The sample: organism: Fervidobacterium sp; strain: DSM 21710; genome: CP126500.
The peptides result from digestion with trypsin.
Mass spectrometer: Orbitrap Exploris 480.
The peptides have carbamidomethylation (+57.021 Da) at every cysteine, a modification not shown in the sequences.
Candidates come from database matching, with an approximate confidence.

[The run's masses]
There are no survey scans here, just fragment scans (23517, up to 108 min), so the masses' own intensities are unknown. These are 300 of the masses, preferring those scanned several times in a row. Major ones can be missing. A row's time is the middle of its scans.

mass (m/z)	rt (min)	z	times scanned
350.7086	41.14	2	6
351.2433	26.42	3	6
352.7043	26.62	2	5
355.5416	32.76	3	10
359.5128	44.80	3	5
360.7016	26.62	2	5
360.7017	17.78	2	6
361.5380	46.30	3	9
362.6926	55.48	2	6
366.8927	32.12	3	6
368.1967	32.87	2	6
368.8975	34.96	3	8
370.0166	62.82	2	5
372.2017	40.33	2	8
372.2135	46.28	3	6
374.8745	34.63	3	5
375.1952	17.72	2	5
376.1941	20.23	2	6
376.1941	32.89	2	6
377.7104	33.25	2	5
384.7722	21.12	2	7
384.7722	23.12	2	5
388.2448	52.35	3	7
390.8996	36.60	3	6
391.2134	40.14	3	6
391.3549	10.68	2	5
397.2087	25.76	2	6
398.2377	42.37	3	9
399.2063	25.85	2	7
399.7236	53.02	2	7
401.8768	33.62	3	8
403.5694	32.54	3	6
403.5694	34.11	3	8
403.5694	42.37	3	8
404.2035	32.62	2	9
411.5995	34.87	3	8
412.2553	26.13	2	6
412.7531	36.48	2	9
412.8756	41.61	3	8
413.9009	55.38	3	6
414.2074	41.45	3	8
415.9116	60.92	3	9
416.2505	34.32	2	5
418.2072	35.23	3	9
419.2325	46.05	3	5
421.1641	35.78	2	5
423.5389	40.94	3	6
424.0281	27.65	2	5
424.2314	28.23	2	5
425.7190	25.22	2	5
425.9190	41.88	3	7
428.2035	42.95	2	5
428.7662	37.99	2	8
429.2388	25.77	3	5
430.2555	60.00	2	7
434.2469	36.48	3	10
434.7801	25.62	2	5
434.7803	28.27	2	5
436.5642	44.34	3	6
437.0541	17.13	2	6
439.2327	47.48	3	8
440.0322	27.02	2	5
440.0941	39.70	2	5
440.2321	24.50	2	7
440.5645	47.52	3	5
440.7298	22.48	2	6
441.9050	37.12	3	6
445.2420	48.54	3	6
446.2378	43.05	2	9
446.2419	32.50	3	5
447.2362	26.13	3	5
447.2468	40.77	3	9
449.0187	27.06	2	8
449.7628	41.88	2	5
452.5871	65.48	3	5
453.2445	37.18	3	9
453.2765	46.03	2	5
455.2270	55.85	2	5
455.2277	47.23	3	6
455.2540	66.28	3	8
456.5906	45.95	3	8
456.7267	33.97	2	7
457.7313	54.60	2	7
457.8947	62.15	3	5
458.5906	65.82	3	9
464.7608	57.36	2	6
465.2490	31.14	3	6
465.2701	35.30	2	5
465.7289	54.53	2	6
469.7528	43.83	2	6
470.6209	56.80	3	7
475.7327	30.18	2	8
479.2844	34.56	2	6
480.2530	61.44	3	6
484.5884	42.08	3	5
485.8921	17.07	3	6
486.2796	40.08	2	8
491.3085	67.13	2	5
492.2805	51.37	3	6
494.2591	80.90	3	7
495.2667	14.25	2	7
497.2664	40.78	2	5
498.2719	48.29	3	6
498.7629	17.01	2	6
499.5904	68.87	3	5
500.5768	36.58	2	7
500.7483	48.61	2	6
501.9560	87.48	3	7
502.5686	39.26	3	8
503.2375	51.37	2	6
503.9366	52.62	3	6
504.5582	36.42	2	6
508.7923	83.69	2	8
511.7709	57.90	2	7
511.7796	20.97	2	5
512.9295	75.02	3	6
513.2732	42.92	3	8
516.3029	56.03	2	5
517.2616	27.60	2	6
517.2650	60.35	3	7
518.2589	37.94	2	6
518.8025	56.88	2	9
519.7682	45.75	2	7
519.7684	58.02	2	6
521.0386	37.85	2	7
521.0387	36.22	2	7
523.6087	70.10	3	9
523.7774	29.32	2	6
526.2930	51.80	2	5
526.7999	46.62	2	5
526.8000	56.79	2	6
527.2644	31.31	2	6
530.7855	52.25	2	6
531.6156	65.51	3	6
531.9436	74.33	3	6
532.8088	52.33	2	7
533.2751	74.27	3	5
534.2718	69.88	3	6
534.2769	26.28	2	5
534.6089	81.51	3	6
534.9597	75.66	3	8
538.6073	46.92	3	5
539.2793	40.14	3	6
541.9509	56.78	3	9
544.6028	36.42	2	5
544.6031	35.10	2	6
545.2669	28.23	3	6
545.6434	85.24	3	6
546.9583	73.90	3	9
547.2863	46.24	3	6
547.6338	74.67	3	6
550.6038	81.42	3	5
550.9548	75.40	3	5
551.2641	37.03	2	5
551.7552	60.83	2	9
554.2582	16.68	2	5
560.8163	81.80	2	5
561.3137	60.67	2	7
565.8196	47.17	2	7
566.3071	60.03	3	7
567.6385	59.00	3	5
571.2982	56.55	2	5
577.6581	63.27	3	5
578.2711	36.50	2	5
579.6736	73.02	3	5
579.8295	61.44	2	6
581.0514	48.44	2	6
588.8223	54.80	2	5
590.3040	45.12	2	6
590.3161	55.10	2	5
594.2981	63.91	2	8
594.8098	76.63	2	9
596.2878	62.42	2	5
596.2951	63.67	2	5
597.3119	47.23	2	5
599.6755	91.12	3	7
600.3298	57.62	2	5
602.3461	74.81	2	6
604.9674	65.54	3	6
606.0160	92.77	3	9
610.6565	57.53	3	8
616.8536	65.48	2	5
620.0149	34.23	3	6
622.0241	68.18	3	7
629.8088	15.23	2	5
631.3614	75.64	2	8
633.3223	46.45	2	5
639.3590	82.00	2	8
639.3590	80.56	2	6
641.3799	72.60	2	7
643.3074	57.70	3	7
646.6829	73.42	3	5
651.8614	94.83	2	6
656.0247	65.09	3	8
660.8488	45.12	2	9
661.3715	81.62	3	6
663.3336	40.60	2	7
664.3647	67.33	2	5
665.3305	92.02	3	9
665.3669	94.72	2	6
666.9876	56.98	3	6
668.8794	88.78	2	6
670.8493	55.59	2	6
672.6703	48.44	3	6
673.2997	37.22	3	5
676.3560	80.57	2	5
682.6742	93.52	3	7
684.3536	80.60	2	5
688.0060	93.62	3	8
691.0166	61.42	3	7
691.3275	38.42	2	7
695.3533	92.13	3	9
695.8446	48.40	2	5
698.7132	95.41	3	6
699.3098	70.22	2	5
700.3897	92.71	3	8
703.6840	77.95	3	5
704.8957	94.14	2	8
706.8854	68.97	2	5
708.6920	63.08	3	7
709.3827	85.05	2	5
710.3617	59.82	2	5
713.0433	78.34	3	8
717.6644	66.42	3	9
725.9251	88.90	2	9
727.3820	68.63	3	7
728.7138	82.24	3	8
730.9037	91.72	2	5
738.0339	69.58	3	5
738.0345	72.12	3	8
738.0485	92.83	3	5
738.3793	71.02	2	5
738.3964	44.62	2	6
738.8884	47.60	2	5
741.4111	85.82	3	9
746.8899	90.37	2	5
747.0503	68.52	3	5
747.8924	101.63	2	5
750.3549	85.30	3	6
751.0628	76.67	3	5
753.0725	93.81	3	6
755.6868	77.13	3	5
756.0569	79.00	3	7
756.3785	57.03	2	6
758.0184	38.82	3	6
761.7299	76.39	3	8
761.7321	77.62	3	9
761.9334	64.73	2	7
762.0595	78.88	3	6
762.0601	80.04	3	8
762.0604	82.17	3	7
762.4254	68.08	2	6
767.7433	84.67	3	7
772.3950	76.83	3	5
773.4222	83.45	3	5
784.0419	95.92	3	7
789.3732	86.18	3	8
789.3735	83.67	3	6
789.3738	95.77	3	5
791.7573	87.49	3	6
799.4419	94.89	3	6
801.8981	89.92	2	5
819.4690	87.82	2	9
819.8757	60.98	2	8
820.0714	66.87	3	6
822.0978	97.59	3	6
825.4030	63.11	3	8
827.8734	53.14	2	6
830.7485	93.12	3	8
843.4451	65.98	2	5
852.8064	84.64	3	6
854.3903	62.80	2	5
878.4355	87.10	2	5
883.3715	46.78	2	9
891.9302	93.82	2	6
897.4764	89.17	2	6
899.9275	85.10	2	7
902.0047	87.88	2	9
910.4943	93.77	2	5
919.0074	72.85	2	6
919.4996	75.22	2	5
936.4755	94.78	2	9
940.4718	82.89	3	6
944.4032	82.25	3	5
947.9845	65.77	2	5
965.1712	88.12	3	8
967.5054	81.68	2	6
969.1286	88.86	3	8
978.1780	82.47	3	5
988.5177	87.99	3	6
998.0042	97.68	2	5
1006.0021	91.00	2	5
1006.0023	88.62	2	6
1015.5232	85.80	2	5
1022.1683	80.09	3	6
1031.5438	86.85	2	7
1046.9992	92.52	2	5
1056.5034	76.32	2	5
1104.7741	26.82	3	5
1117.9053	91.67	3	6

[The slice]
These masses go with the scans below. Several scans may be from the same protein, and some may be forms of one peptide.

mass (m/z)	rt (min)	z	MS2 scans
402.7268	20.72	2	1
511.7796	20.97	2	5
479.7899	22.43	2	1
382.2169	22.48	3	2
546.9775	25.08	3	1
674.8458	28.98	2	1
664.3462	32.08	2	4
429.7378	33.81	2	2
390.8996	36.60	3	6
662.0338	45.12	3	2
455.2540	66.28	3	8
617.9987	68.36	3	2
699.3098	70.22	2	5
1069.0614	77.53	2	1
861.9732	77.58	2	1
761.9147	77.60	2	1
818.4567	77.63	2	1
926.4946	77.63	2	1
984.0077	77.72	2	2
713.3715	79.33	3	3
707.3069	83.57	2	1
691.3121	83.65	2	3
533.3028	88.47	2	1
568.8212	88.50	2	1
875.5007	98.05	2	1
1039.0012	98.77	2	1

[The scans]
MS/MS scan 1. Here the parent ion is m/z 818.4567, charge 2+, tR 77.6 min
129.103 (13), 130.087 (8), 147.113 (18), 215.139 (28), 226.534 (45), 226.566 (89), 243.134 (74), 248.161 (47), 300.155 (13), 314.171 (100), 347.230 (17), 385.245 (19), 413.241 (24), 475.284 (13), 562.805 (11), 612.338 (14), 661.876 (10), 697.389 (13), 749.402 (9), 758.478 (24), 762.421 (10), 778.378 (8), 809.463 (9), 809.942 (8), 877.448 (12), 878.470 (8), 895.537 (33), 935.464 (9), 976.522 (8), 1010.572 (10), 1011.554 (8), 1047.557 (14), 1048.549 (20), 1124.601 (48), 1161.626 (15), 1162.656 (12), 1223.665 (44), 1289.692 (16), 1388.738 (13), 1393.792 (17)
Candidate: IEAVVNDHGLLQVTK
Probability: 99%
Other candidates: none
Source protein: EF-hand domain-containing protein (ENT78_06540, A0A7V4NFN0, Fervidobacterium pennivorans)
Annotated peaks:
ion	m/z
y1	147.113
y2	248.161
y3	347.230
y4	475.284
y7	758.478
y8	895.537
y9	1010.572
y10	1124.601
y10 2+	562.805
y11	1223.665
y11 2+	612.338
y12 2+	661.876
y13	1393.792
y13 2+	697.389
b2	243.134
b3	314.171
b4	413.241
b9	935.464
b10	1048.549
b11	1161.626
b12	1289.692
b13	1388.738
y1-H2O	129.103
y1-NH3	130.087
a2	215.139
a4	385.245
p-H2O 2+	809.463
p-NH3 2+	809.942
int(EAV)	300.155

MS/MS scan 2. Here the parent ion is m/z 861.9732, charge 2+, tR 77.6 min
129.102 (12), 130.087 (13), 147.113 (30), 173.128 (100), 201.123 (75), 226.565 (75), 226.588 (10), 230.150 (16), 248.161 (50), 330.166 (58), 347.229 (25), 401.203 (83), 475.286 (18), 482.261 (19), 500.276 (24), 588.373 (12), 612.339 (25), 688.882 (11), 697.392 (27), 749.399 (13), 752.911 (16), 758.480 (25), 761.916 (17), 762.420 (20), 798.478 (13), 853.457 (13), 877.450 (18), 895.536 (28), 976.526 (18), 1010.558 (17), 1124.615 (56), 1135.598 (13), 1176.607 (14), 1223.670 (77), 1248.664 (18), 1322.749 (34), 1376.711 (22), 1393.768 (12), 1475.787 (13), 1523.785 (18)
Compared with scan 1, this peptide measures about 87.03 Da heavier. The peaks in common include scan 1's y7, y8, y9, y10, y11, y11 2+, y13 and y13 2+. Moved by the same mass: that scan's b2 to 330.166 (b3 here), b3 to 401.203 (b4 here), b4 to 500.276 (b5 here), b11 to 1248.664 (b12 here), b12 to 1376.711 (b13 here).
Candidate: SIEAVVNDHGLLQVTK
Probability: 99%
Other candidates: none
Source protein: EF-hand domain-containing protein (ENT78_06540, A0A7V4NFN0, Fervidobacterium pennivorans)
Annotated peaks:
ion	m/z
y1	147.113
y2	248.161
y3	347.229
y4	475.286
y5	588.373
y7	758.480
y8	895.536
y9	1010.558
y10	1124.615
y11	1223.670
y11 2+	612.339
y12	1322.749
y13	1393.768
y13 2+	697.392
y14 2+	761.916
b2	201.123
b3	330.166
b4	401.203
b5	500.276
b12	1248.664
b13	1376.711
b14	1475.787
y1-H2O	129.102
y1-NH3	130.087
y2-H2O	230.150
y13-NH3 2+	688.882
y14-H2O 2+	752.911
b5-H2O	482.261
a2	173.128
p-NH3 2+	853.457
y14 2+ 13C	762.420

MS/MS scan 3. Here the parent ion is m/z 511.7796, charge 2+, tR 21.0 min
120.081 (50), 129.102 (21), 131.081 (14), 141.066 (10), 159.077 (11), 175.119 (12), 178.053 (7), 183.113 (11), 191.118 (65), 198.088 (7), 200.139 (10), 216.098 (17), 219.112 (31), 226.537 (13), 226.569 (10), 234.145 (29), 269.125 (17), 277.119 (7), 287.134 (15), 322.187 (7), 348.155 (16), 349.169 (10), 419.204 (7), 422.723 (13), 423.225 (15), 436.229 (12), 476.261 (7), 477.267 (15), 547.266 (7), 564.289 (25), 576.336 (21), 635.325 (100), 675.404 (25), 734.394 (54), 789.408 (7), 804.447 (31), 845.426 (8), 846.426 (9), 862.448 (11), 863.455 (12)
Candidate: AFEVVKDSK
Probability: 99%
Other candidates: none
Source protein: EF-hand domain-containing protein (ENT78_06540, A0A7V4NFN0, Fervidobacterium pennivorans)
Annotated peaks:
ion	m/z
y2	234.145
y3	349.169
y4	477.267
y5	576.336
y6	675.404
y7	804.447
y8 2+	476.261
b2	219.112
b3	348.155
b7	789.408
y1-H2O	129.102
a2	191.118
int(FE)	277.119
imm(F)	120.081
Apparently also in the isolation window: ASQVAQNFR/2 at m/z 510.76, with b2 159.077, y1 175.119, b3 287.134, y2 322.187, y3 436.229, y4 564.289, y5 635.325, y6 734.394, y7 862.448

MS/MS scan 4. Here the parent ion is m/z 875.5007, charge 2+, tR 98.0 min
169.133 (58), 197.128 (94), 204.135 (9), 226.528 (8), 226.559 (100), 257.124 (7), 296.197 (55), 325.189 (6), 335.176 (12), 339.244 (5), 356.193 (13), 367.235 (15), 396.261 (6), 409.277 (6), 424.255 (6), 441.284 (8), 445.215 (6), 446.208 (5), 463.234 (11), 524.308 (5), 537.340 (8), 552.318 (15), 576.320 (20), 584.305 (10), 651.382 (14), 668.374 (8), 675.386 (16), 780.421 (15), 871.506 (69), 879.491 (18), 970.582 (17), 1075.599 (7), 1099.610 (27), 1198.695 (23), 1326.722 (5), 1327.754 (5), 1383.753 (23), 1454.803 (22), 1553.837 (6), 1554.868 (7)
Candidate: PVVAGQVEVPVVLQMGK
Probability: 99%
Other candidates: none
Source protein: EF-hand domain-containing protein (ENT78_06540, A0A7V4NFN0, Fervidobacterium pennivorans)
Annotated peaks:
ion	m/z
y2	204.135
y3	335.176
y4	463.234
y5	576.320
y6	675.386
y8	871.506
y9	970.582
y10	1099.610
y11	1198.695
y13	1383.753
y14	1454.803
b2	197.128
b3	296.197
b4	367.235
b5	424.255
b6	552.318
b7	651.382
b8	780.421
b9	879.491
b11	1075.599
y4-NH3	446.208
a2	169.133
a5	396.261
int(AGQ)	257.124
int(VAGQ)	356.193
int(PVVLQ)	537.340

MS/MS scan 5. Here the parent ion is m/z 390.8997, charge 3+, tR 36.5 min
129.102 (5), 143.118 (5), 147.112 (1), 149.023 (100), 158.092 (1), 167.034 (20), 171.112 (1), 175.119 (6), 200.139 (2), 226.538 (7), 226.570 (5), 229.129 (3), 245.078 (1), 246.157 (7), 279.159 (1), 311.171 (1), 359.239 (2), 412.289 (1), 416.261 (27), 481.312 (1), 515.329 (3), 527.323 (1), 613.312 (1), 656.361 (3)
Candidate: AKLVDEVGIAR
Probability: 99%
Other candidates: none
Source protein: EF-hand domain-containing protein (ENT78_06540, A0A7V4NFN0, Fervidobacterium pennivorans)
Annotated peaks:
ion	m/z
y1	175.119
y2	246.157
y3	359.239
y4	416.261
y5	515.329
b2	200.139
b4	412.289
b5	527.323
b6	656.361
y1-NH3	158.092
y2-NH3	229.129

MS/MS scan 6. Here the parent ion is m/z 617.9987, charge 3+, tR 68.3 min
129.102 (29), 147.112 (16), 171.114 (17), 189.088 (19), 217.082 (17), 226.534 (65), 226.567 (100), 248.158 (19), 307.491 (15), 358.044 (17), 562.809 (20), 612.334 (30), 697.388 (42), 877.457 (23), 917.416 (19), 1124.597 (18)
Relative to scan 2, this peptide measures about 129.04 Da heavier. The peaks in common include scan 2's y1, y2, y10, y11 2+ and y13 2+.
Candidate: ESIEAVVNDHGLLQVTK
Probability: 90%
Other candidates: none
Source protein: EF-hand domain-containing protein (ENT78_06540, A0A7V4NFN0, Fervidobacterium pennivorans)
Annotated peaks:
ion	m/z
y1	147.112
y2	248.158
y10	1124.597
y10 2+	562.809
y11 2+	612.334
y13 2+	697.388
b2	217.082
y1-H2O	129.102
a2	189.088

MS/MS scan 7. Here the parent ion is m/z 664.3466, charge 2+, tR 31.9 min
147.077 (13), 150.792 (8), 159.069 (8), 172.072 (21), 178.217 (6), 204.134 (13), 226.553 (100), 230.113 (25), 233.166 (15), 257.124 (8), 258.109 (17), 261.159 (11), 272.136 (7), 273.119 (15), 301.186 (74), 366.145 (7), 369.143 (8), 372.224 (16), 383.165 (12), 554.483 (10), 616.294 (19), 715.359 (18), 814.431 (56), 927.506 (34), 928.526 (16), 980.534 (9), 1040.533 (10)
Candidate: GNTQIVVQ(deam)DAPGK
Probability: 98%
Other candidates: none
Source protein: a variant or close relative of EF-hand domain-containing protein (ENT78_06540, A0A7V4NFN0, Fervidobacterium pennivorans)
Annotated peaks:
ion	m/z
y2	204.134
y3	301.186
y4	372.224
y6	616.294
y7	715.359
y8	814.431
y9	927.506
b2	172.072
b3	273.119
b4-H2O	383.165
int(TQ)	230.113

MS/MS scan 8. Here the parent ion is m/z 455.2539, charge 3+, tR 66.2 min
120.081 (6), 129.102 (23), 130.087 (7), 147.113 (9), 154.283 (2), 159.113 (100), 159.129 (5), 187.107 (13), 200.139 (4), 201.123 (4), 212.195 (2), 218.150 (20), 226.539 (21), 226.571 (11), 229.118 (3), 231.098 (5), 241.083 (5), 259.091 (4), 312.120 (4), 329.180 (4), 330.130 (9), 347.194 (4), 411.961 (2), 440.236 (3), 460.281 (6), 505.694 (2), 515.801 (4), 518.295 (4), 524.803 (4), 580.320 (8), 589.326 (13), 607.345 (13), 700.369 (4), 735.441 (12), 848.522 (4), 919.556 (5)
Candidate: SVEEAIKFIEAK
Probability: 99%
Other candidates: none
Source protein: a variant or close relative of EF-hand domain-containing protein (ENT78_06540, A0A7V4NFN0, Fervidobacterium pennivorans)
Annotated peaks:
ion	m/z
y1	147.113
y2	218.150
y3	347.194
y4	460.281
y5	607.345
y6	735.441
y7	848.522
y8	919.556
y9 2+	524.803
y10 2+	589.326
b2	187.107
y1-H2O	129.102
y1-NH3	130.087
y2-H2O	200.139
y2-NH3	201.123
y3-H2O	329.180
y9-H2O 2+	515.801
y10-H2O 2+	580.320
a2	159.113
int(VE)	229.118
int(EE-CO)	231.098
int(EE-H2O)	241.083
int(EE)	259.091
int(EEA-H2O)	312.120
int(EEA)	330.130
int(KFIE)	518.295
imm(F)	120.081

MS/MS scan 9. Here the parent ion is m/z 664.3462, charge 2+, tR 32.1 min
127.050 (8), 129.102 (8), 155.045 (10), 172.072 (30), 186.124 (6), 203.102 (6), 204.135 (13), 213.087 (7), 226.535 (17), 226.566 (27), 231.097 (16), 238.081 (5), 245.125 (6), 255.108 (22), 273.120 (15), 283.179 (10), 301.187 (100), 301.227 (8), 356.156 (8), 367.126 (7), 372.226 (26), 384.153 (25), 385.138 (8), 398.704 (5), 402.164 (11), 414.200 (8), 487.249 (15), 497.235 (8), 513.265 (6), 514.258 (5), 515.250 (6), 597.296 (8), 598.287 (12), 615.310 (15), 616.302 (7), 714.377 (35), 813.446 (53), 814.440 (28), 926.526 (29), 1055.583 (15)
The same precursor as scan 7 and at about the same time. A modification may sit on another residue here, which would move the fragments between the two sites. Recurring here: that scan's b2, b3, y2, y3 and y4.
Candidate: GNTQ(deam)IVVQDAPGK
Probability: 99%
Other candidates: none
Source protein: a variant or close relative of EF-hand domain-containing protein (ENT78_06540, A0A7V4NFN0, Fervidobacterium pennivorans)
Annotated peaks:
ion	m/z
y2	204.135
y3	301.187
y4	372.226
y5	487.249
y6	615.310
y7	714.377
y8	813.446
y9	926.526
y10	1055.583
b2	172.072
b3	273.120
b4	402.164
b5	515.250
y1-H2O	129.102
y2-H2O	186.124
y3-H2O	283.179
y6-NH3	598.287
b2-NH3	155.045
b3-H2O	255.108
b4-H2O	384.153
b4-NH3	385.138
b5-H2O	497.235
b6-NH3	597.296
a3	245.125
int(TQ(deam)-CO)	203.102
int(TQ(deam)-H2O)	213.087
int(TQ(deam))	231.097
int(VQDA)	414.200

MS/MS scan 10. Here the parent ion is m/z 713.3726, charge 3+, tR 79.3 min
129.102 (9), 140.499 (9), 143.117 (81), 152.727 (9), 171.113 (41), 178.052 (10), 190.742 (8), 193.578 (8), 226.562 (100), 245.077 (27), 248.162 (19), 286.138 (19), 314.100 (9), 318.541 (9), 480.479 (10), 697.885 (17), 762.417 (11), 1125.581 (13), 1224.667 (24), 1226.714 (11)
Candidate: AVDESIEAVVN(deam)DHGLLQVTK
Probability: 45%
Other candidates: AVDESIEAVVNDHGLLQ(deam)VTK (confidence 40%)
The peaks do not settle the modification site.
Source protein: EF-hand domain-containing protein (ENT78_06540, A0A7V4NFN0, Fervidobacterium pennivorans)
Annotated peaks (first sequence):
ion	m/z
y2	248.162
y10	1125.581
y11	1224.667
y13 2+	697.885
y14 2+	762.417
b2	171.113
b3	286.138
y1-H2O	129.102
a2	143.117
int(DE)	245.077

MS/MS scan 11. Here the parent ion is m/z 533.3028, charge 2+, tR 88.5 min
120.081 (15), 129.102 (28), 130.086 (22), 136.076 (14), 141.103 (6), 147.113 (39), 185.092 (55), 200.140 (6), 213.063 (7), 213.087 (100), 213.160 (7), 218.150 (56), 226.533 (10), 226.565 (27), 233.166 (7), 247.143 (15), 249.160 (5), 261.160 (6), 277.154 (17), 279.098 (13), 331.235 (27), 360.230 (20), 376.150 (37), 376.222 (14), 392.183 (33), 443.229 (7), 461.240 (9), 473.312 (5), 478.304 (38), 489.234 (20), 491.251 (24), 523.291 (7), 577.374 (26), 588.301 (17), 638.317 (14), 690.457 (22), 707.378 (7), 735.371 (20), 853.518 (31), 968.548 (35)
Candidate: PDYLVFIAK
Probability: 99%
Other candidates: none
Source protein: EF-hand domain-containing protein (ENT78_06540, A0A7V4NFN0, Fervidobacterium pennivorans)
Annotated peaks:
ion	m/z
y1	147.113
y2	218.150
y3	331.235
y4	478.304
y5	577.374
y6	690.457
y7	853.518
y8	968.548
b2	213.087
b3	376.150
b4	489.234
b5	588.301
b6	735.371
y1-H2O	129.102
y1-NH3	130.086
y2-H2O	200.140
a2	185.092
a4	461.240
a6	707.378
int(LV)	213.160
int(FI-CO)	233.166
int(VF)	247.143
int(YL-CO)	249.160
int(FI)	261.160
int(YL)	277.154
int(DY)	279.098
int(LVF)	360.230
int(YLV)	376.222
int(DYL)	392.183
int(LVFI)	473.312
int(DYLV)	491.251
int(YLVF)	523.291
imm(F)	120.081
imm(Y)	136.076

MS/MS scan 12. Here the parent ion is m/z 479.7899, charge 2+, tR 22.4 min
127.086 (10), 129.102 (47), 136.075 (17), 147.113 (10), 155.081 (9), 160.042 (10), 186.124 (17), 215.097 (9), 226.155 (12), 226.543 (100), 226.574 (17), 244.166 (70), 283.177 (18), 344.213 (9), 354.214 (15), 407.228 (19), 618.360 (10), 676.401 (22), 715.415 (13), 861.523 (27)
Candidate: PGKAVVYPK
Probability: 99%
Other candidates: none
Source protein: EF-hand domain-containing protein (ENT78_06540, A0A7V4NFN0, Fervidobacterium pennivorans)
Annotated peaks:
ion	m/z
y1	147.113
y2	244.166
y3	407.228
y6	676.401
y8	861.523
b2	155.081
b3	283.177
b4	354.214
b7	715.415
y1-H2O	129.102
y2-H2O	226.155
a2	127.086
int(GK)	186.124
imm(Y)	136.075

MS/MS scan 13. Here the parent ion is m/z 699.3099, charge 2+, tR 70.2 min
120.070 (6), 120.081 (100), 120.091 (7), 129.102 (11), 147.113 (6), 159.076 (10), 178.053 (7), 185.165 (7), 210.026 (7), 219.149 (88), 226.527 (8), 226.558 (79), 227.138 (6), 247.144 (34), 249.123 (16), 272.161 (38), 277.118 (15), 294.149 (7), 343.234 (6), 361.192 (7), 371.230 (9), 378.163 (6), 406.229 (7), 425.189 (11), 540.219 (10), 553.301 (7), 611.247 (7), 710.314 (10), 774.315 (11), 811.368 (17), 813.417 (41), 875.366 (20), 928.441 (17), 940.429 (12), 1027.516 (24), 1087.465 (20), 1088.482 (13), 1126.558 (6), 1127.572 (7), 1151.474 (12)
Candidate: FVFETYADMM(ox)K
Probability: 90%
Other candidates: FVFETYADM(ox)MK (confidence 5%)
The peaks do not settle the modification site.
Source protein: a variant or close relative of EF-hand domain-containing protein (ENT78_06540, A0A7V4NFN0, Fervidobacterium pennivorans)
Annotated peaks (first sequence):
ion	m/z
y1	147.113
y2	294.149
y3	425.189
y4	540.219
y5	611.247
y6	774.315
y7	875.366
y9	1151.474
b2	247.144
y1-H2O	129.102
y2-NH3	277.118
y3-CH4SO	361.192
y6-CH4SO	710.314
y7-CH4SO	811.368
a2	219.149
int(FET)	378.163
imm(F)	120.081
Apparently also in the isolation window: TGLVVDPYFSATK/2 at m/z 699.37, with b2 159.076, b3 272.161, b4 371.230, y4 406.229, y5 553.301, y7 813.417, y8 928.441, y9 1027.516

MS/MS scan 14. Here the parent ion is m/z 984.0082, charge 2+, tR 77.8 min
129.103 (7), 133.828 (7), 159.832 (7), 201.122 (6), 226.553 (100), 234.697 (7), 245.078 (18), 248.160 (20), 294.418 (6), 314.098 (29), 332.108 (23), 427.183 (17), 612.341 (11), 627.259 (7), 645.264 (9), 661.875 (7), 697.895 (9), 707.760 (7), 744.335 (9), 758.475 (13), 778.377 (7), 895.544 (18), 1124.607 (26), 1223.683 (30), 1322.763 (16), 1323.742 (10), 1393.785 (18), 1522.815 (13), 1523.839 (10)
Compared with scan 6, the neutral mass is about 115.03 Da heavier. Recurring here: that scan's y2, y10 and y11 2+. Moved by the same mass: that scan's b2 to 332.108 (b3 here).
Candidate: DESIEAVVNDHGLLQVTK
Probability: 99%
Other candidates: none
Source protein: EF-hand domain-containing protein (ENT78_06540, A0A7V4NFN0, Fervidobacterium pennivorans)
Annotated peaks:
ion	m/z
y2	248.160
y7	758.475
y8	895.544
y10	1124.607
y11	1223.683
y11 2+	612.341
y12	1322.763
y12 2+	661.875
y13	1393.785
y14	1522.815
b2	245.078
b3	332.108
b6	645.264
b7	744.335
y1-H2O	129.103
b3-H2O	314.098
b4-H2O	427.183
b6-H2O	627.259
int(SI)	201.122

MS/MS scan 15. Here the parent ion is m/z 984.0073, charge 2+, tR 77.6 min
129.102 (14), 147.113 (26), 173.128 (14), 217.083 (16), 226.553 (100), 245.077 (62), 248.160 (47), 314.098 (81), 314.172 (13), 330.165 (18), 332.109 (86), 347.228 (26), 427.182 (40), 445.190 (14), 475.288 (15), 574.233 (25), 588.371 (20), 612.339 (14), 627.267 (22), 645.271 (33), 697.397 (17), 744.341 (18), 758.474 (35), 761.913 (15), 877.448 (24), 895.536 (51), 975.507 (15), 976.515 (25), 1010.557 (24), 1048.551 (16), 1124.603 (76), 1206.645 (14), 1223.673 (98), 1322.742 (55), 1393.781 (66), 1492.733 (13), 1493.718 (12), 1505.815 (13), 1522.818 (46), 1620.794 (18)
The same precursor as scan 14 and at about the same time. The peaks in common include that scan's y7, y8, y10, y11, y11 2+, y12, y13 and y14.
Candidate: DESIEAVVNDHGLLQVTK
Probability: 99%
Other candidates: none
Source protein: EF-hand domain-containing protein (ENT78_06540, A0A7V4NFN0, Fervidobacterium pennivorans)
Annotated peaks:
ion	m/z
y1	147.113
y2	248.160
y3	347.228
y4	475.288
y5	588.371
y7	758.474
y8	895.536
y9	1010.557
y10	1124.603
y11	1223.673
y11 2+	612.339
y12	1322.742
y13	1393.781
y13 2+	697.397
y14	1522.818
y14 2+	761.913
b2	245.077
b3	332.109
b4	445.190
b5	574.233
b6	645.271
b7	744.341
b14	1492.733
b15	1620.794
y1-H2O	129.102
y11-NH3	1206.645
b3-H2O	314.098
b4-H2O	427.182
b6-H2O	627.267
a2	217.083
int(IEA)	314.172
int(ESI)	330.165

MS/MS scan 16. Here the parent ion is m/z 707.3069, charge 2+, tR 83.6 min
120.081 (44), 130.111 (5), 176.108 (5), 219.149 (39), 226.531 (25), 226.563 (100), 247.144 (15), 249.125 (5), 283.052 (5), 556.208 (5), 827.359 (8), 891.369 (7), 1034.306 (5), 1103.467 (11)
Against scan 13, the neutral mass is about 15.99 Da heavier. The peaks in common include scan 13's b2. Shifted by that mass: that scan's y4 to 556.208, y7 to 891.369.
Candidate: FVFETYADM(ox)M(ox)K
Probability: 90%
Other candidates: none
Source protein: a variant or close relative of EF-hand domain-containing protein (ENT78_06540, A0A7V4NFN0, Fervidobacterium pennivorans)
Annotated peaks:
ion	m/z
y4	556.208
y7	891.369
b2	247.144
y7-CH4SO	827.359
y9-CH4SO	1103.467
a2	219.149
imm(F)	120.081

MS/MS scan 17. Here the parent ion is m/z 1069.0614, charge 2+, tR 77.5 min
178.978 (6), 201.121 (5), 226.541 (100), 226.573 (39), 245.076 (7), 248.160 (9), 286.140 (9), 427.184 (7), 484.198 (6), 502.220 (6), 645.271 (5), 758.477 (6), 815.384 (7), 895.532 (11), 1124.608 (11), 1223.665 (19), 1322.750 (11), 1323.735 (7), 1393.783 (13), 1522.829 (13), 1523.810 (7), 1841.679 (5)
Relative to scan 14, the neutral mass is about 170.11 Da heavier. Shared peaks include scan 14's y2, y7, y8, y10, y11, y12, y13 and y14. Moved by the same mass: scan 14's b3 to 502.220 (b5 here), b6 to 815.384 (b8 here).
Candidate: AVDESIEAVVNDHGLLQVTK
Probability: 99%
Other candidates: none
Source protein: EF-hand domain-containing protein (ENT78_06540, A0A7V4NFN0, Fervidobacterium pennivorans)
Annotated peaks:
ion	m/z
y2	248.160
y7	758.477
y8	895.532
y10	1124.608
y11	1223.665
y12	1322.750
y13	1393.783
y14	1522.829
b3	286.140
b5	502.220
b8	815.384
b5-H2O	484.198

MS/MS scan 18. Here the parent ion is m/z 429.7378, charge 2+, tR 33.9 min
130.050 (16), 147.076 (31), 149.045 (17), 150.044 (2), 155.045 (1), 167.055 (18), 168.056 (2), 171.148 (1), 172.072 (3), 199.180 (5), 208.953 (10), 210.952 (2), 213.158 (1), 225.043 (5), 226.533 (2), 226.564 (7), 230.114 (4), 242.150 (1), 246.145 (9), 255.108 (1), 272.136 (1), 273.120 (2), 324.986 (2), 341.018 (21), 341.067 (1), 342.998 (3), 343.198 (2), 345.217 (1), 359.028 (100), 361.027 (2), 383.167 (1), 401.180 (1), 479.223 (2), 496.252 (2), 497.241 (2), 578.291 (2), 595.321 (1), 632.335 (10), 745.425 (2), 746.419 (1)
Relative to scan 7, this peptide measures about 469.22 Da lighter. Recurring here: scan 7's b2 and b3. Shifted by that mass: scan 7's y6 to 147.076 (y1 here), y7 to 246.145 (y2 here), y8 to 345.217 (y3 here).
Candidate: GNTQIVVQ
Probability: 99%
Other candidates: none
Source protein: a variant or close relative of EF-hand domain-containing protein (ENT78_06540, A0A7V4NFN0, Fervidobacterium pennivorans)
Annotated peaks:
ion	m/z
y1	147.076
y2	246.145
y3	345.217
b2	172.072
b3	273.120
b4	401.180
y1-NH3	130.050
b2-NH3	155.045
b3-H2O	255.108
b4-H2O	383.167
b5-H2O	496.252
b5-NH3	497.241
b6-H2O	595.321
int(TQI)	343.198

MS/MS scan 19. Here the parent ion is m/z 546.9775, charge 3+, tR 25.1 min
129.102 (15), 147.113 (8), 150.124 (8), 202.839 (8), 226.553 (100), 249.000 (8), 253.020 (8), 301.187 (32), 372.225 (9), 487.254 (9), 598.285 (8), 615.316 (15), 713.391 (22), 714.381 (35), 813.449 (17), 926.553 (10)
Relative to scan 9, the neutral mass is about 311.23 Da heavier. Recurring here: that scan's y3, y4, y5, y6, y7 and y8. Shifted by that mass: that scan's b4 to 713.391 (b7 here).
Candidate: IAKGNTQIVVQDAPGK
Probability: 99%
Other candidates: none
Source protein: a variant or close relative of EF-hand domain-containing protein (ENT78_06540, A0A7V4NFN0, Fervidobacterium pennivorans)
Annotated peaks:
ion	m/z
y1	147.113
y3	301.187
y4	372.225
y5	487.254
y6	615.316
y7	714.381
y8	813.449
b7	713.391
y1-H2O	129.102
y6-NH3	598.285

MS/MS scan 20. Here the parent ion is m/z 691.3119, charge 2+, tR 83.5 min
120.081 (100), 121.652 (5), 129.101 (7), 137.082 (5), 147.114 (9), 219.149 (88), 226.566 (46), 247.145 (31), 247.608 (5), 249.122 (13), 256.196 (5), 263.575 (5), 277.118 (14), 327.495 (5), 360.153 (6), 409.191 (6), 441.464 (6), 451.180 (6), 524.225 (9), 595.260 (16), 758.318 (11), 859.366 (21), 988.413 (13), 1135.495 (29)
Compared with scan 13, this peptide measures about 16.00 Da lighter. The peaks in common include scan 13's b2 and y1. Shifted by that mass: that scan's y3 to 409.191, y4 to 524.225, y5 to 595.260, y6 to 758.318, y7 to 859.366.
Candidate: FVFETYADMMK
Probability: 99%
Other candidates: none
Source protein: a variant or close relative of EF-hand domain-containing protein (ENT78_06540, A0A7V4NFN0, Fervidobacterium pennivorans)
Annotated peaks:
ion	m/z
y1	147.114
y3	409.191
y4	524.225
y5	595.260
y6	758.318
y7	859.366
y8	988.413
y9	1135.495
b2	247.145
y1-H2O	129.101
a2	219.149
int(FE-CO)	249.122
int(FE)	277.118
imm(F)	120.081

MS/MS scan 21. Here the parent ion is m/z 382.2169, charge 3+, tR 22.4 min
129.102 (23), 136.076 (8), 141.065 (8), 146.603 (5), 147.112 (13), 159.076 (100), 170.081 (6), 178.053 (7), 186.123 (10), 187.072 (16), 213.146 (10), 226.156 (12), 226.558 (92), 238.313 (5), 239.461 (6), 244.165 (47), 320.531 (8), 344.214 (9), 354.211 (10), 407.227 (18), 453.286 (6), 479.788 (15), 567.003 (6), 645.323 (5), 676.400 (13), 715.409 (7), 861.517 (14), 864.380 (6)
Relative to scan 12, the neutral mass is about 186.06 Da heavier. Recurring here: that scan's y1, y2, y3, y6 and y8.
Candidate: DAPGKAVVYPK
Probability: 99%
Other candidates: none
Source protein: a variant or close relative of EF-hand domain-containing protein (ENT78_06540, A0A7V4NFN0, Fervidobacterium pennivorans)
Annotated peaks:
ion	m/z
y1	147.112
y2	244.165
y3	407.227
y6	676.400
y8	861.517
y9 2+	479.788
b2	187.072
y1-H2O	129.102
y2-H2O	226.156
a2	159.076
int(GK)	186.123
int(APGK)	354.211
imm(Y)	136.076

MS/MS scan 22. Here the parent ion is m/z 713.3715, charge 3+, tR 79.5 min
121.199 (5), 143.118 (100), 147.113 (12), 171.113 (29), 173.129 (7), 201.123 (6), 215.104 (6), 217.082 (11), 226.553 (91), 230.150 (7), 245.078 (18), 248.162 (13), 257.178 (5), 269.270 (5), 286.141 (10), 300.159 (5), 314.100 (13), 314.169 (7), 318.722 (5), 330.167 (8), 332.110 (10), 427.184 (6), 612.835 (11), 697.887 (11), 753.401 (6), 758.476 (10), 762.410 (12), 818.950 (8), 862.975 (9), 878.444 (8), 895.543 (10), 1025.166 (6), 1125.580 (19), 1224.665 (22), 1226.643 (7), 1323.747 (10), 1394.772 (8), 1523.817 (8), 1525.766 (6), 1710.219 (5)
Against scan 17, this peptide measures about 0.98 Da heavier. Shared peaks include scan 17's b3, y2, y7 and y8. Shifted by that mass: scan 17's y11 to 1224.665, y13 to 1394.772, y14 to 1523.817.
Candidate: AVDESIEAVVN(deam)DHGLLQVTK
Probability: 95%
Other candidates: none
Source protein: EF-hand domain-containing protein (ENT78_06540, A0A7V4NFN0, Fervidobacterium pennivorans)
Annotated peaks:
ion	m/z
y1	147.113
y2	248.162
y7	758.476
y8	895.543
y11	1224.665
y11 2+	612.835
y13	1394.772
y13 2+	697.887
y14	1523.817
y14 2+	762.410
y15 2+	818.950
b2	171.113
b3	286.141
y2-H2O	230.150
y14-H2O 2+	753.401
a2	143.118
int(SI-CO)	173.129
int(SI)	201.123
int(VD)	215.104
int(ES)	217.082
int(DE)	245.078
int(EAV)	300.159
int(DES-H2O)	314.100
int(IEA)	314.169
int(ESI)	330.167
int(DES)	332.110

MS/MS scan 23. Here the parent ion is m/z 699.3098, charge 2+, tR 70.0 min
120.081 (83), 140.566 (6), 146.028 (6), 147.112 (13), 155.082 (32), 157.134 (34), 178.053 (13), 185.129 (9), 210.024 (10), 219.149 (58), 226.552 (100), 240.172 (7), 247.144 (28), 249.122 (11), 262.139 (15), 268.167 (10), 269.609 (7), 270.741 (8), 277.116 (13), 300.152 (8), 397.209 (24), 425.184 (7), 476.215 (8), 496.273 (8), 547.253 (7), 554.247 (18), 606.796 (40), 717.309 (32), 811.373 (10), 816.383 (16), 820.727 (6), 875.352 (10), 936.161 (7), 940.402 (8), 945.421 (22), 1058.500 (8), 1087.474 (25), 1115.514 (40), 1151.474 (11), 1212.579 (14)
Candidate: FVFETYADM(ox)MK
Probability: 20%
Other candidates: FVFETYADMM(ox)K (confidence 20%)
The peaks do not settle the modification site.
Source protein: a variant or close relative of EF-hand domain-containing protein (ENT78_06540, A0A7V4NFN0, Fervidobacterium pennivorans), if the peptide is right
Annotated peaks (first sequence):
ion	m/z
y1	147.112
y3	425.184
y7	875.352
y9	1151.474
b2	247.144
y4-CH4SO	476.215
y5-CH4SO	547.253
y8-CH4SO	940.402
y9-CH4SO	1087.474
a2	219.149
imm(F)	120.081

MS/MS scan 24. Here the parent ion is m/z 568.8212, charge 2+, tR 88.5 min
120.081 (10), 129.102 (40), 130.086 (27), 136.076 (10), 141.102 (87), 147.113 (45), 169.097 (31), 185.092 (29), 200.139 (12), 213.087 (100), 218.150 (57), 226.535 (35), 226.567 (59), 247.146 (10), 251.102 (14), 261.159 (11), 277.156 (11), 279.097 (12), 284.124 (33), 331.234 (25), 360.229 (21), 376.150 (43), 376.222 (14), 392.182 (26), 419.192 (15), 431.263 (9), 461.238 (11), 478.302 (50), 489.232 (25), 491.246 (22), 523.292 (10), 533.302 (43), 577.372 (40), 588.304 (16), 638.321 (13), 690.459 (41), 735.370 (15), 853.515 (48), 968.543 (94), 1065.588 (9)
Against scan 11, the neutral mass is about 71.04 Da heavier. Shared peaks include scan 11's y1, y2, y3, y4, y5, y6, y7 and y8. Moved by the same mass: scan 11's b2 to 284.124 (b3 here).
Candidate: APDYLVFIAK
Probability: 99%
Other candidates: none
Source protein: EF-hand domain-containing protein (ENT78_06540, A0A7V4NFN0, Fervidobacterium pennivorans)
Annotated peaks:
ion	m/z
y1	147.113
y2	218.150
y3	331.234
y4	478.302
y5	577.372
y6	690.459
y7	853.515
y8	968.543
y9	1065.588
y9 2+	533.302
b2	169.097
b3	284.124
y1-H2O	129.102
y1-NH3	130.086
y2-H2O	200.139
a2	141.102
int(PD-CO)	185.092
int(PD)	213.087
int(VF)	247.146
int(DY-CO)	251.102
int(FI)	261.159
int(YL)	277.156
int(DY)	279.097
int(LVF)	360.229
int(PDY)	376.150
int(YLV)	376.222
int(DYL)	392.182
int(VFIA)	431.263
int(PDYL)	489.232
int(DYLV)	491.246
int(YLVF)	523.292
int(PDYLV)	588.304
int(PDYLVF)	735.370
imm(F)	120.081
imm(Y)	136.076

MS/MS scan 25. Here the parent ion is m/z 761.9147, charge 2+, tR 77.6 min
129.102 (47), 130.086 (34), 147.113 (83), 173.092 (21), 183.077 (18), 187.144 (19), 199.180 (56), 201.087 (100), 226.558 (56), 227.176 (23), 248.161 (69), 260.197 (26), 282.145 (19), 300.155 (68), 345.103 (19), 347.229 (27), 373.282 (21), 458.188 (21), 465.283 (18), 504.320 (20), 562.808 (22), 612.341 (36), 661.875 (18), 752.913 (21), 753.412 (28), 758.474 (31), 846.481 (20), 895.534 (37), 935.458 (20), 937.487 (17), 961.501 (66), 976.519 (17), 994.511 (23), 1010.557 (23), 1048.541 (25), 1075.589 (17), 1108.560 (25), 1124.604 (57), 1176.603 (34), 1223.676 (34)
Relative to scan 1, this peptide measures about 113.08 Da lighter. Shared peaks include that scan's y7, y8, y9, y10, y10 2+, y11, y11 2+ and y12 2+. Shifted by that mass: scan 1's b3 to 201.087 (b2 here), b4 to 300.155 (b3 here), b10 to 935.458 (b9 here), b11 to 1048.541 (b10 here), b12 to 1176.603 (b11 here).
Candidate: EAVVNDHGLLQVTK
Probability: 99%
Other candidates: none
Source protein: EF-hand domain-containing protein (ENT78_06540, A0A7V4NFN0, Fervidobacterium pennivorans)
Annotated peaks:
ion	m/z
y1	147.113
y2	248.161
y3	347.229
y7	758.474
y8	895.534
y9	1010.557
y10	1124.604
y10 2+	562.808
y11	1223.676
y11 2+	612.341
y12 2+	661.875
b2	201.087
b3	300.155
b9	935.458
b10	1048.541
b11	1176.603
y1-H2O	129.102
y1-NH3	130.086
b2-H2O	183.077
b3-H2O	282.145
a2	173.092
p-H2O 2+	752.913
int(LL-CO)	199.180
int(LL)	227.176
p-H2O 2+ 13C	753.412

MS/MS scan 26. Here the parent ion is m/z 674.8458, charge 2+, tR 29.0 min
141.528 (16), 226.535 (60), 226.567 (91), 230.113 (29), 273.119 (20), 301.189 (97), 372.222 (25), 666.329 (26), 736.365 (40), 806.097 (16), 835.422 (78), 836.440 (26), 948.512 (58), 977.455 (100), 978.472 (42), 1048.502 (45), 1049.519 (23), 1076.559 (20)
Against scan 7, the neutral mass is about 21.00 Da heavier. Recurring here: that scan's b3, y3 and y4. Shifted by that mass: that scan's y7 to 736.365, y8 to 835.422, y9 to 948.512.
Candidate: GNTQIVVQDAPGK + a sodium ion in place of a proton (+21.982 Da) (site open)
Probability: 90%
Other candidates: none
Source protein: a variant or close relative of EF-hand domain-containing protein (ENT78_06540, A0A7V4NFN0, Fervidobacterium pennivorans)
Annotated peaks:
ion	m/z
y3	301.189
y4	372.222
y7	736.365
y8	835.422
y9	948.512
y10	1076.559
b3	273.119
b9	977.455
b10	1048.502
p-NH3 2+	666.329
int(TQ)	230.113

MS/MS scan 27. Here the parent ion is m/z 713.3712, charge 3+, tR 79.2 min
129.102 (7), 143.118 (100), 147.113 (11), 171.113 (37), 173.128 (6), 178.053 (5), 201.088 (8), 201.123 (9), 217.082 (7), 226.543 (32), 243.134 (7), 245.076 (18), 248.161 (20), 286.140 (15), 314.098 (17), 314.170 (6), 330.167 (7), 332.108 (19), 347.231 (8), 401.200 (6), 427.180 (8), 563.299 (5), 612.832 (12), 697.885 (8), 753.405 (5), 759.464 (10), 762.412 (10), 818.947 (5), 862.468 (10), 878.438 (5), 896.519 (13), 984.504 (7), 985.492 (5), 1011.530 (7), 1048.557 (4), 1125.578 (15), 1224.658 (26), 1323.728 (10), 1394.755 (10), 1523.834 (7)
Same precursor as scan 22 and at about the same time. A modification may sit on another residue here, which would move the fragments between the two sites. The peaks in common include scan 22's y1, y2, y11, y11 2+, y13, y13 2+, y14 2+ and y15 2+.
Candidate: AVDESIEAVVNDHGLLQ(deam)VTK
Probability: 95%
Other candidates: none
Source protein: EF-hand domain-containing protein (ENT78_06540, A0A7V4NFN0, Fervidobacterium pennivorans)
Annotated peaks:
ion	m/z
y1	147.113
y2	248.161
y3	347.231
y7	759.464
y8	896.519
y10	1125.578
y10 2+	563.299
y11	1224.658
y11 2+	612.832
y12	1323.728
y13	1394.755
y13 2+	697.885
y14 2+	762.412
y15 2+	818.947
y16 2+	862.468
y18 2+	984.504
b2	171.113
b3	286.140
y1-H2O	129.102
y14-H2O 2+	753.405
a2	143.118
int(SI-CO)	173.128
int(EA)	201.088
int(SI)	201.123
int(ES)	217.082
int(IE)	243.134
int(DE)	245.076
int(DES-H2O)	314.098
int(IEA)	314.170
int(ESI)	330.167
int(DES)	332.108
int(SIEA)	401.200

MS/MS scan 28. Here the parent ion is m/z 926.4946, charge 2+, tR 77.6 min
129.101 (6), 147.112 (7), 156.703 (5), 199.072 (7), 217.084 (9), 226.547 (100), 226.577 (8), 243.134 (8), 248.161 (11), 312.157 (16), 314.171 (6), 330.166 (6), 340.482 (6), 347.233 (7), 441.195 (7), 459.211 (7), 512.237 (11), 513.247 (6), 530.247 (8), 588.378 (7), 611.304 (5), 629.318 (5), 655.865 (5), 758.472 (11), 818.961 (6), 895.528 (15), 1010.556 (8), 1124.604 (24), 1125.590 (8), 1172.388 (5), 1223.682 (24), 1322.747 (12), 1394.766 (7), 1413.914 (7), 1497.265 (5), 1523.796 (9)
Same neutral mass as scan 6, at another charge, but 9 min later. Recurring here: scan 6's b2, y1, y2 and y10.
Candidate: ESIEAVVNDHGLLQVTK
Probability: 99%
Other candidates: none
Source protein: EF-hand domain-containing protein (ENT78_06540, A0A7V4NFN0, Fervidobacterium pennivorans)
Annotated peaks:
ion	m/z
y1	147.112
y2	248.161
y3	347.233
y5	588.378
y7	758.472
y8	895.528
y9	1010.556
y10	1124.604
y11	1223.682
y12	1322.747
b2	217.084
b3	330.166
b4	459.211
b5	530.247
b6	629.318
y1-H2O	129.101
b2-H2O	199.072
b3-H2O	312.157
b4-H2O	441.195
b5-H2O	512.237
b6-H2O	611.304
int(IE)	243.134
int(IEA)	314.171

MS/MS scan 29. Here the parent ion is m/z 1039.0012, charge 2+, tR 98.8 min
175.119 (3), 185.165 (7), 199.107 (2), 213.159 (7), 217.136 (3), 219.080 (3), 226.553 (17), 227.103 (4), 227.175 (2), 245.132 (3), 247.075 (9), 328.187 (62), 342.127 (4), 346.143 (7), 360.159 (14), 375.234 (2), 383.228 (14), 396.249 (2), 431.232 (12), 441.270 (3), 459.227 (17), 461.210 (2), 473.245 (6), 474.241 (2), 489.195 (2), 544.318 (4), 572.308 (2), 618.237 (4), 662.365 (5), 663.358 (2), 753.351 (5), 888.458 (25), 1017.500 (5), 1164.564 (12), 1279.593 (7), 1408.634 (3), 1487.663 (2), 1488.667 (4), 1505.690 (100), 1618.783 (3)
Candidate: LVDMIPEDFEPEWTSLR
Probability: 99%
Other candidates: none
Source protein: EF-hand domain-containing protein (ENT78_06540, A0A7V4NFN0, Fervidobacterium pennivorans)
Annotated peaks:
ion	m/z
y1	175.119
y3	375.234
y5	662.365
y7	888.458
y8	1017.500
y9	1164.564
y10	1279.593
y11	1408.634
y12	1505.690
y12 2+	753.351
y13	1618.783
b2	213.159
b3	328.187
b4	459.227
b5	572.308
y12-H2O	1487.663
y12-NH3	1488.667
a2	185.165
a4	431.232
a5	544.318
int(PE-CO)	199.107
int(MI-CO)	217.136
int(DM-CO)	219.080
int(PE)	227.103
int(MI)	245.132
int(DM)	247.075
int(PED)	342.127
int(VDM)	346.143
int(DMI)	360.159
int(PEDF)	489.195
int(PEDFE)	618.237

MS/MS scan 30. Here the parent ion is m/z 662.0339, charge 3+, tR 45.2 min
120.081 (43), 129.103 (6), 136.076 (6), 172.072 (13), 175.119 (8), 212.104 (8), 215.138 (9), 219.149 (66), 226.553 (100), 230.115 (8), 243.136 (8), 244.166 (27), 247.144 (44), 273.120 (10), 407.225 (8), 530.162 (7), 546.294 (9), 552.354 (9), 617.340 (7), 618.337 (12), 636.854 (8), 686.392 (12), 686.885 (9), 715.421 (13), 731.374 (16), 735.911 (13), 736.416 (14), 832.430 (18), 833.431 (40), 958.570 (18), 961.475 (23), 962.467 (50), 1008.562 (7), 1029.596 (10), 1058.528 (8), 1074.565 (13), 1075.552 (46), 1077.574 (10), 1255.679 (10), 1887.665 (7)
Candidate: GNTQIVVQDAPGKAVVYPK
Probability: 99%
Other candidates: none
Source protein: a variant or close relative of EF-hand domain-containing protein (ENT78_06540, A0A7V4NFN0, Fervidobacterium pennivorans)
Annotated peaks:
ion	m/z
y2	244.166
y3	407.225
y9	958.570
y10	1029.596
y12 2+	636.854
y13 2+	686.392
y14 2+	735.911
b2	172.072
b3	273.120
y1-H2O	129.103
y12-NH3	1255.679
b15-NH3 2+	731.374
int(PGKAVV)	552.354
imm(Y)	136.076
y14 2+ 13C	736.416

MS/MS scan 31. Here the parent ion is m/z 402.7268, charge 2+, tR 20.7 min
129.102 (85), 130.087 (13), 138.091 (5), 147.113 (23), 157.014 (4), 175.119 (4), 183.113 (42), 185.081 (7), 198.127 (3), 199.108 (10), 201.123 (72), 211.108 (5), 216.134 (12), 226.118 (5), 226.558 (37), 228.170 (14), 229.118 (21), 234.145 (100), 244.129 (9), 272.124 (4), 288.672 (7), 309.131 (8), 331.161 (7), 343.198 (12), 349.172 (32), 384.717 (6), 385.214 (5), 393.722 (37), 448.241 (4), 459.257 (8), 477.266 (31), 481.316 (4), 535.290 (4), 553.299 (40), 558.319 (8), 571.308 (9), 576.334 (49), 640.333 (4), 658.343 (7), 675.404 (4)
Against scan 3, the neutral mass is about 218.11 Da lighter. Recurring here: scan 3's y2, y3, y4, y5 and y6. Moved by the same mass: scan 3's b7 to 571.308 (b5 here).
Candidate: EVVKDSK
Probability: 99%
Other candidates: none
Source protein: EF-hand domain-containing protein (ENT78_06540, A0A7V4NFN0, Fervidobacterium pennivorans)
Annotated peaks:
ion	m/z
y1	147.113
y2	234.145
y3	349.172
y4	477.266
y5	576.334
y5 2+	288.672
y6	675.404
b2	229.118
b5	571.308
b6	658.343
y1-H2O	129.102
y1-NH3	130.087
y2-H2O	216.134
y3-H2O	331.161
y4-H2O	459.257
y5-H2O	558.319
b2-H2O	211.108
b5-H2O	553.299
b6-H2O	640.333
a2	201.123
p-H2O 2+	393.722
int(VK)	228.170
int(KD)	244.129
int(VKD)	343.198

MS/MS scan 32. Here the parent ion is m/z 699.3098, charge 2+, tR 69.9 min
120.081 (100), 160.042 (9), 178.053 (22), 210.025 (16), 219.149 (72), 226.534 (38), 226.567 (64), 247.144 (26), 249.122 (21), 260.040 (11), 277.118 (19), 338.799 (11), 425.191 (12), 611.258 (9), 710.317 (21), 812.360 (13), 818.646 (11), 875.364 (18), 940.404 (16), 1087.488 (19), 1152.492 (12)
Candidate: FVFETYADMM(ox)K
Probability: 45%
Other candidates: FVFETYADM(ox)MK (confidence 40%)
The peaks do not settle the modification site.
Source protein: a variant or close relative of EF-hand domain-containing protein (ENT78_06540, A0A7V4NFN0, Fervidobacterium pennivorans)
Annotated peaks (first sequence):
ion	m/z
y3	425.191
y5	611.258
y7	875.364
b2	247.144
y2-NH3	277.118
y6-CH4SO	710.317
y8-CH4SO	940.404
a2	219.149
imm(F)	120.081

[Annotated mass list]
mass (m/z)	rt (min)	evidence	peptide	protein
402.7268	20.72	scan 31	EVVKDSK	EF-hand domain-containing protein (A0A7V4NFN0)
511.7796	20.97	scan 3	AFEVVKDSK	EF-hand domain-containing protein (A0A7V4NFN0)
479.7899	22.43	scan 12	PGKAVVYPK	EF-hand domain-containing protein (A0A7V4NFN0)
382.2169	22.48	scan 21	DAPGKAVVYPK	a variant or close relative of EF-hand domain-containing protein (A0A7V4NFN0)
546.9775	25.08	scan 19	IAKGNTQIVVQDAPGK	a variant or close relative of EF-hand domain-containing protein (A0A7V4NFN0)
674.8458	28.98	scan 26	GNTQIVVQDAPGK with a sodium ion in place of a proton (+21.982 Da) (unlocalised)	a variant or close relative of EF-hand domain-containing protein (A0A7V4NFN0)
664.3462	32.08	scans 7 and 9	GNTQ(deam)IVVQDAPGK	a variant or close relative of EF-hand domain-containing protein (A0A7V4NFN0)
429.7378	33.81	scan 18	GNTQIVVQ	a variant or close relative of EF-hand domain-containing protein (A0A7V4NFN0)
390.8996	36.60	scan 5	AKLVDEVGIAR	EF-hand domain-containing protein (A0A7V4NFN0)
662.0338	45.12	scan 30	GNTQIVVQDAPGKAVVYPK	a variant or close relative of EF-hand domain-containing protein (A0A7V4NFN0)
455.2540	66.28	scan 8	SVEEAIKFIEAK	a variant or close relative of EF-hand domain-containing protein (A0A7V4NFN0)
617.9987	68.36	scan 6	ESIEAVVNDHGLLQVTK	EF-hand domain-containing protein (A0A7V4NFN0)
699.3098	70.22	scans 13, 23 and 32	FVFETYADMM(ox)K (site uncertain)	a variant or close relative of EF-hand domain-containing protein (A0A7V4NFN0)
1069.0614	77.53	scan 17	AVDESIEAVVNDHGLLQVTK	EF-hand domain-containing protein (A0A7V4NFN0)
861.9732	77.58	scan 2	SIEAVVNDHGLLQVTK	EF-hand domain-containing protein (A0A7V4NFN0)
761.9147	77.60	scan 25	EAVVNDHGLLQVTK	EF-hand domain-containing protein (A0A7V4NFN0)
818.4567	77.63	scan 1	IEAVVNDHGLLQVTK	EF-hand domain-containing protein (A0A7V4NFN0)
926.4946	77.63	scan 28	ESIEAVVNDHGLLQVTK	EF-hand domain-containing protein (A0A7V4NFN0)
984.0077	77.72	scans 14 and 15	DESIEAVVNDHGLLQVTK	EF-hand domain-containing protein (A0A7V4NFN0)
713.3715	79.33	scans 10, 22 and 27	AVDESIEAVVN(deam)DHGLLQVTK	EF-hand domain-containing protein (A0A7V4NFN0)
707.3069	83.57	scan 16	FVFETYADM(ox)M(ox)K	a variant or close relative of EF-hand domain-containing protein (A0A7V4NFN0)
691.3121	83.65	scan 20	FVFETYADMMK	a variant or close relative of EF-hand domain-containing protein (A0A7V4NFN0)
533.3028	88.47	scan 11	PDYLVFIAK	EF-hand domain-containing protein (A0A7V4NFN0)
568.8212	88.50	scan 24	APDYLVFIAK	EF-hand domain-containing protein (A0A7V4NFN0)
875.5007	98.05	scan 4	PVVAGQVEVPVVLQMGK	EF-hand domain-containing protein (A0A7V4NFN0)
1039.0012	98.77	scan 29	LVDMIPEDFEPEWTSLR	EF-hand domain-containing protein (A0A7V4NFN0)

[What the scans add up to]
- Scans 1, 2, 3, 4, 5, 6, 7, 8, 9, 10, 11, 12, 13, 14, 15, 16, 17, 18, 19, 20, 21, 22, 24, 25, 26, 27, 28, 29, 30, 31 and 32: 21 peptides of EF-hand domain-containing protein (ENT78_06540, A0A7V4NFN0, Fervidobacterium pennivorans) or of its close relatives. Scan 23 may belong here too.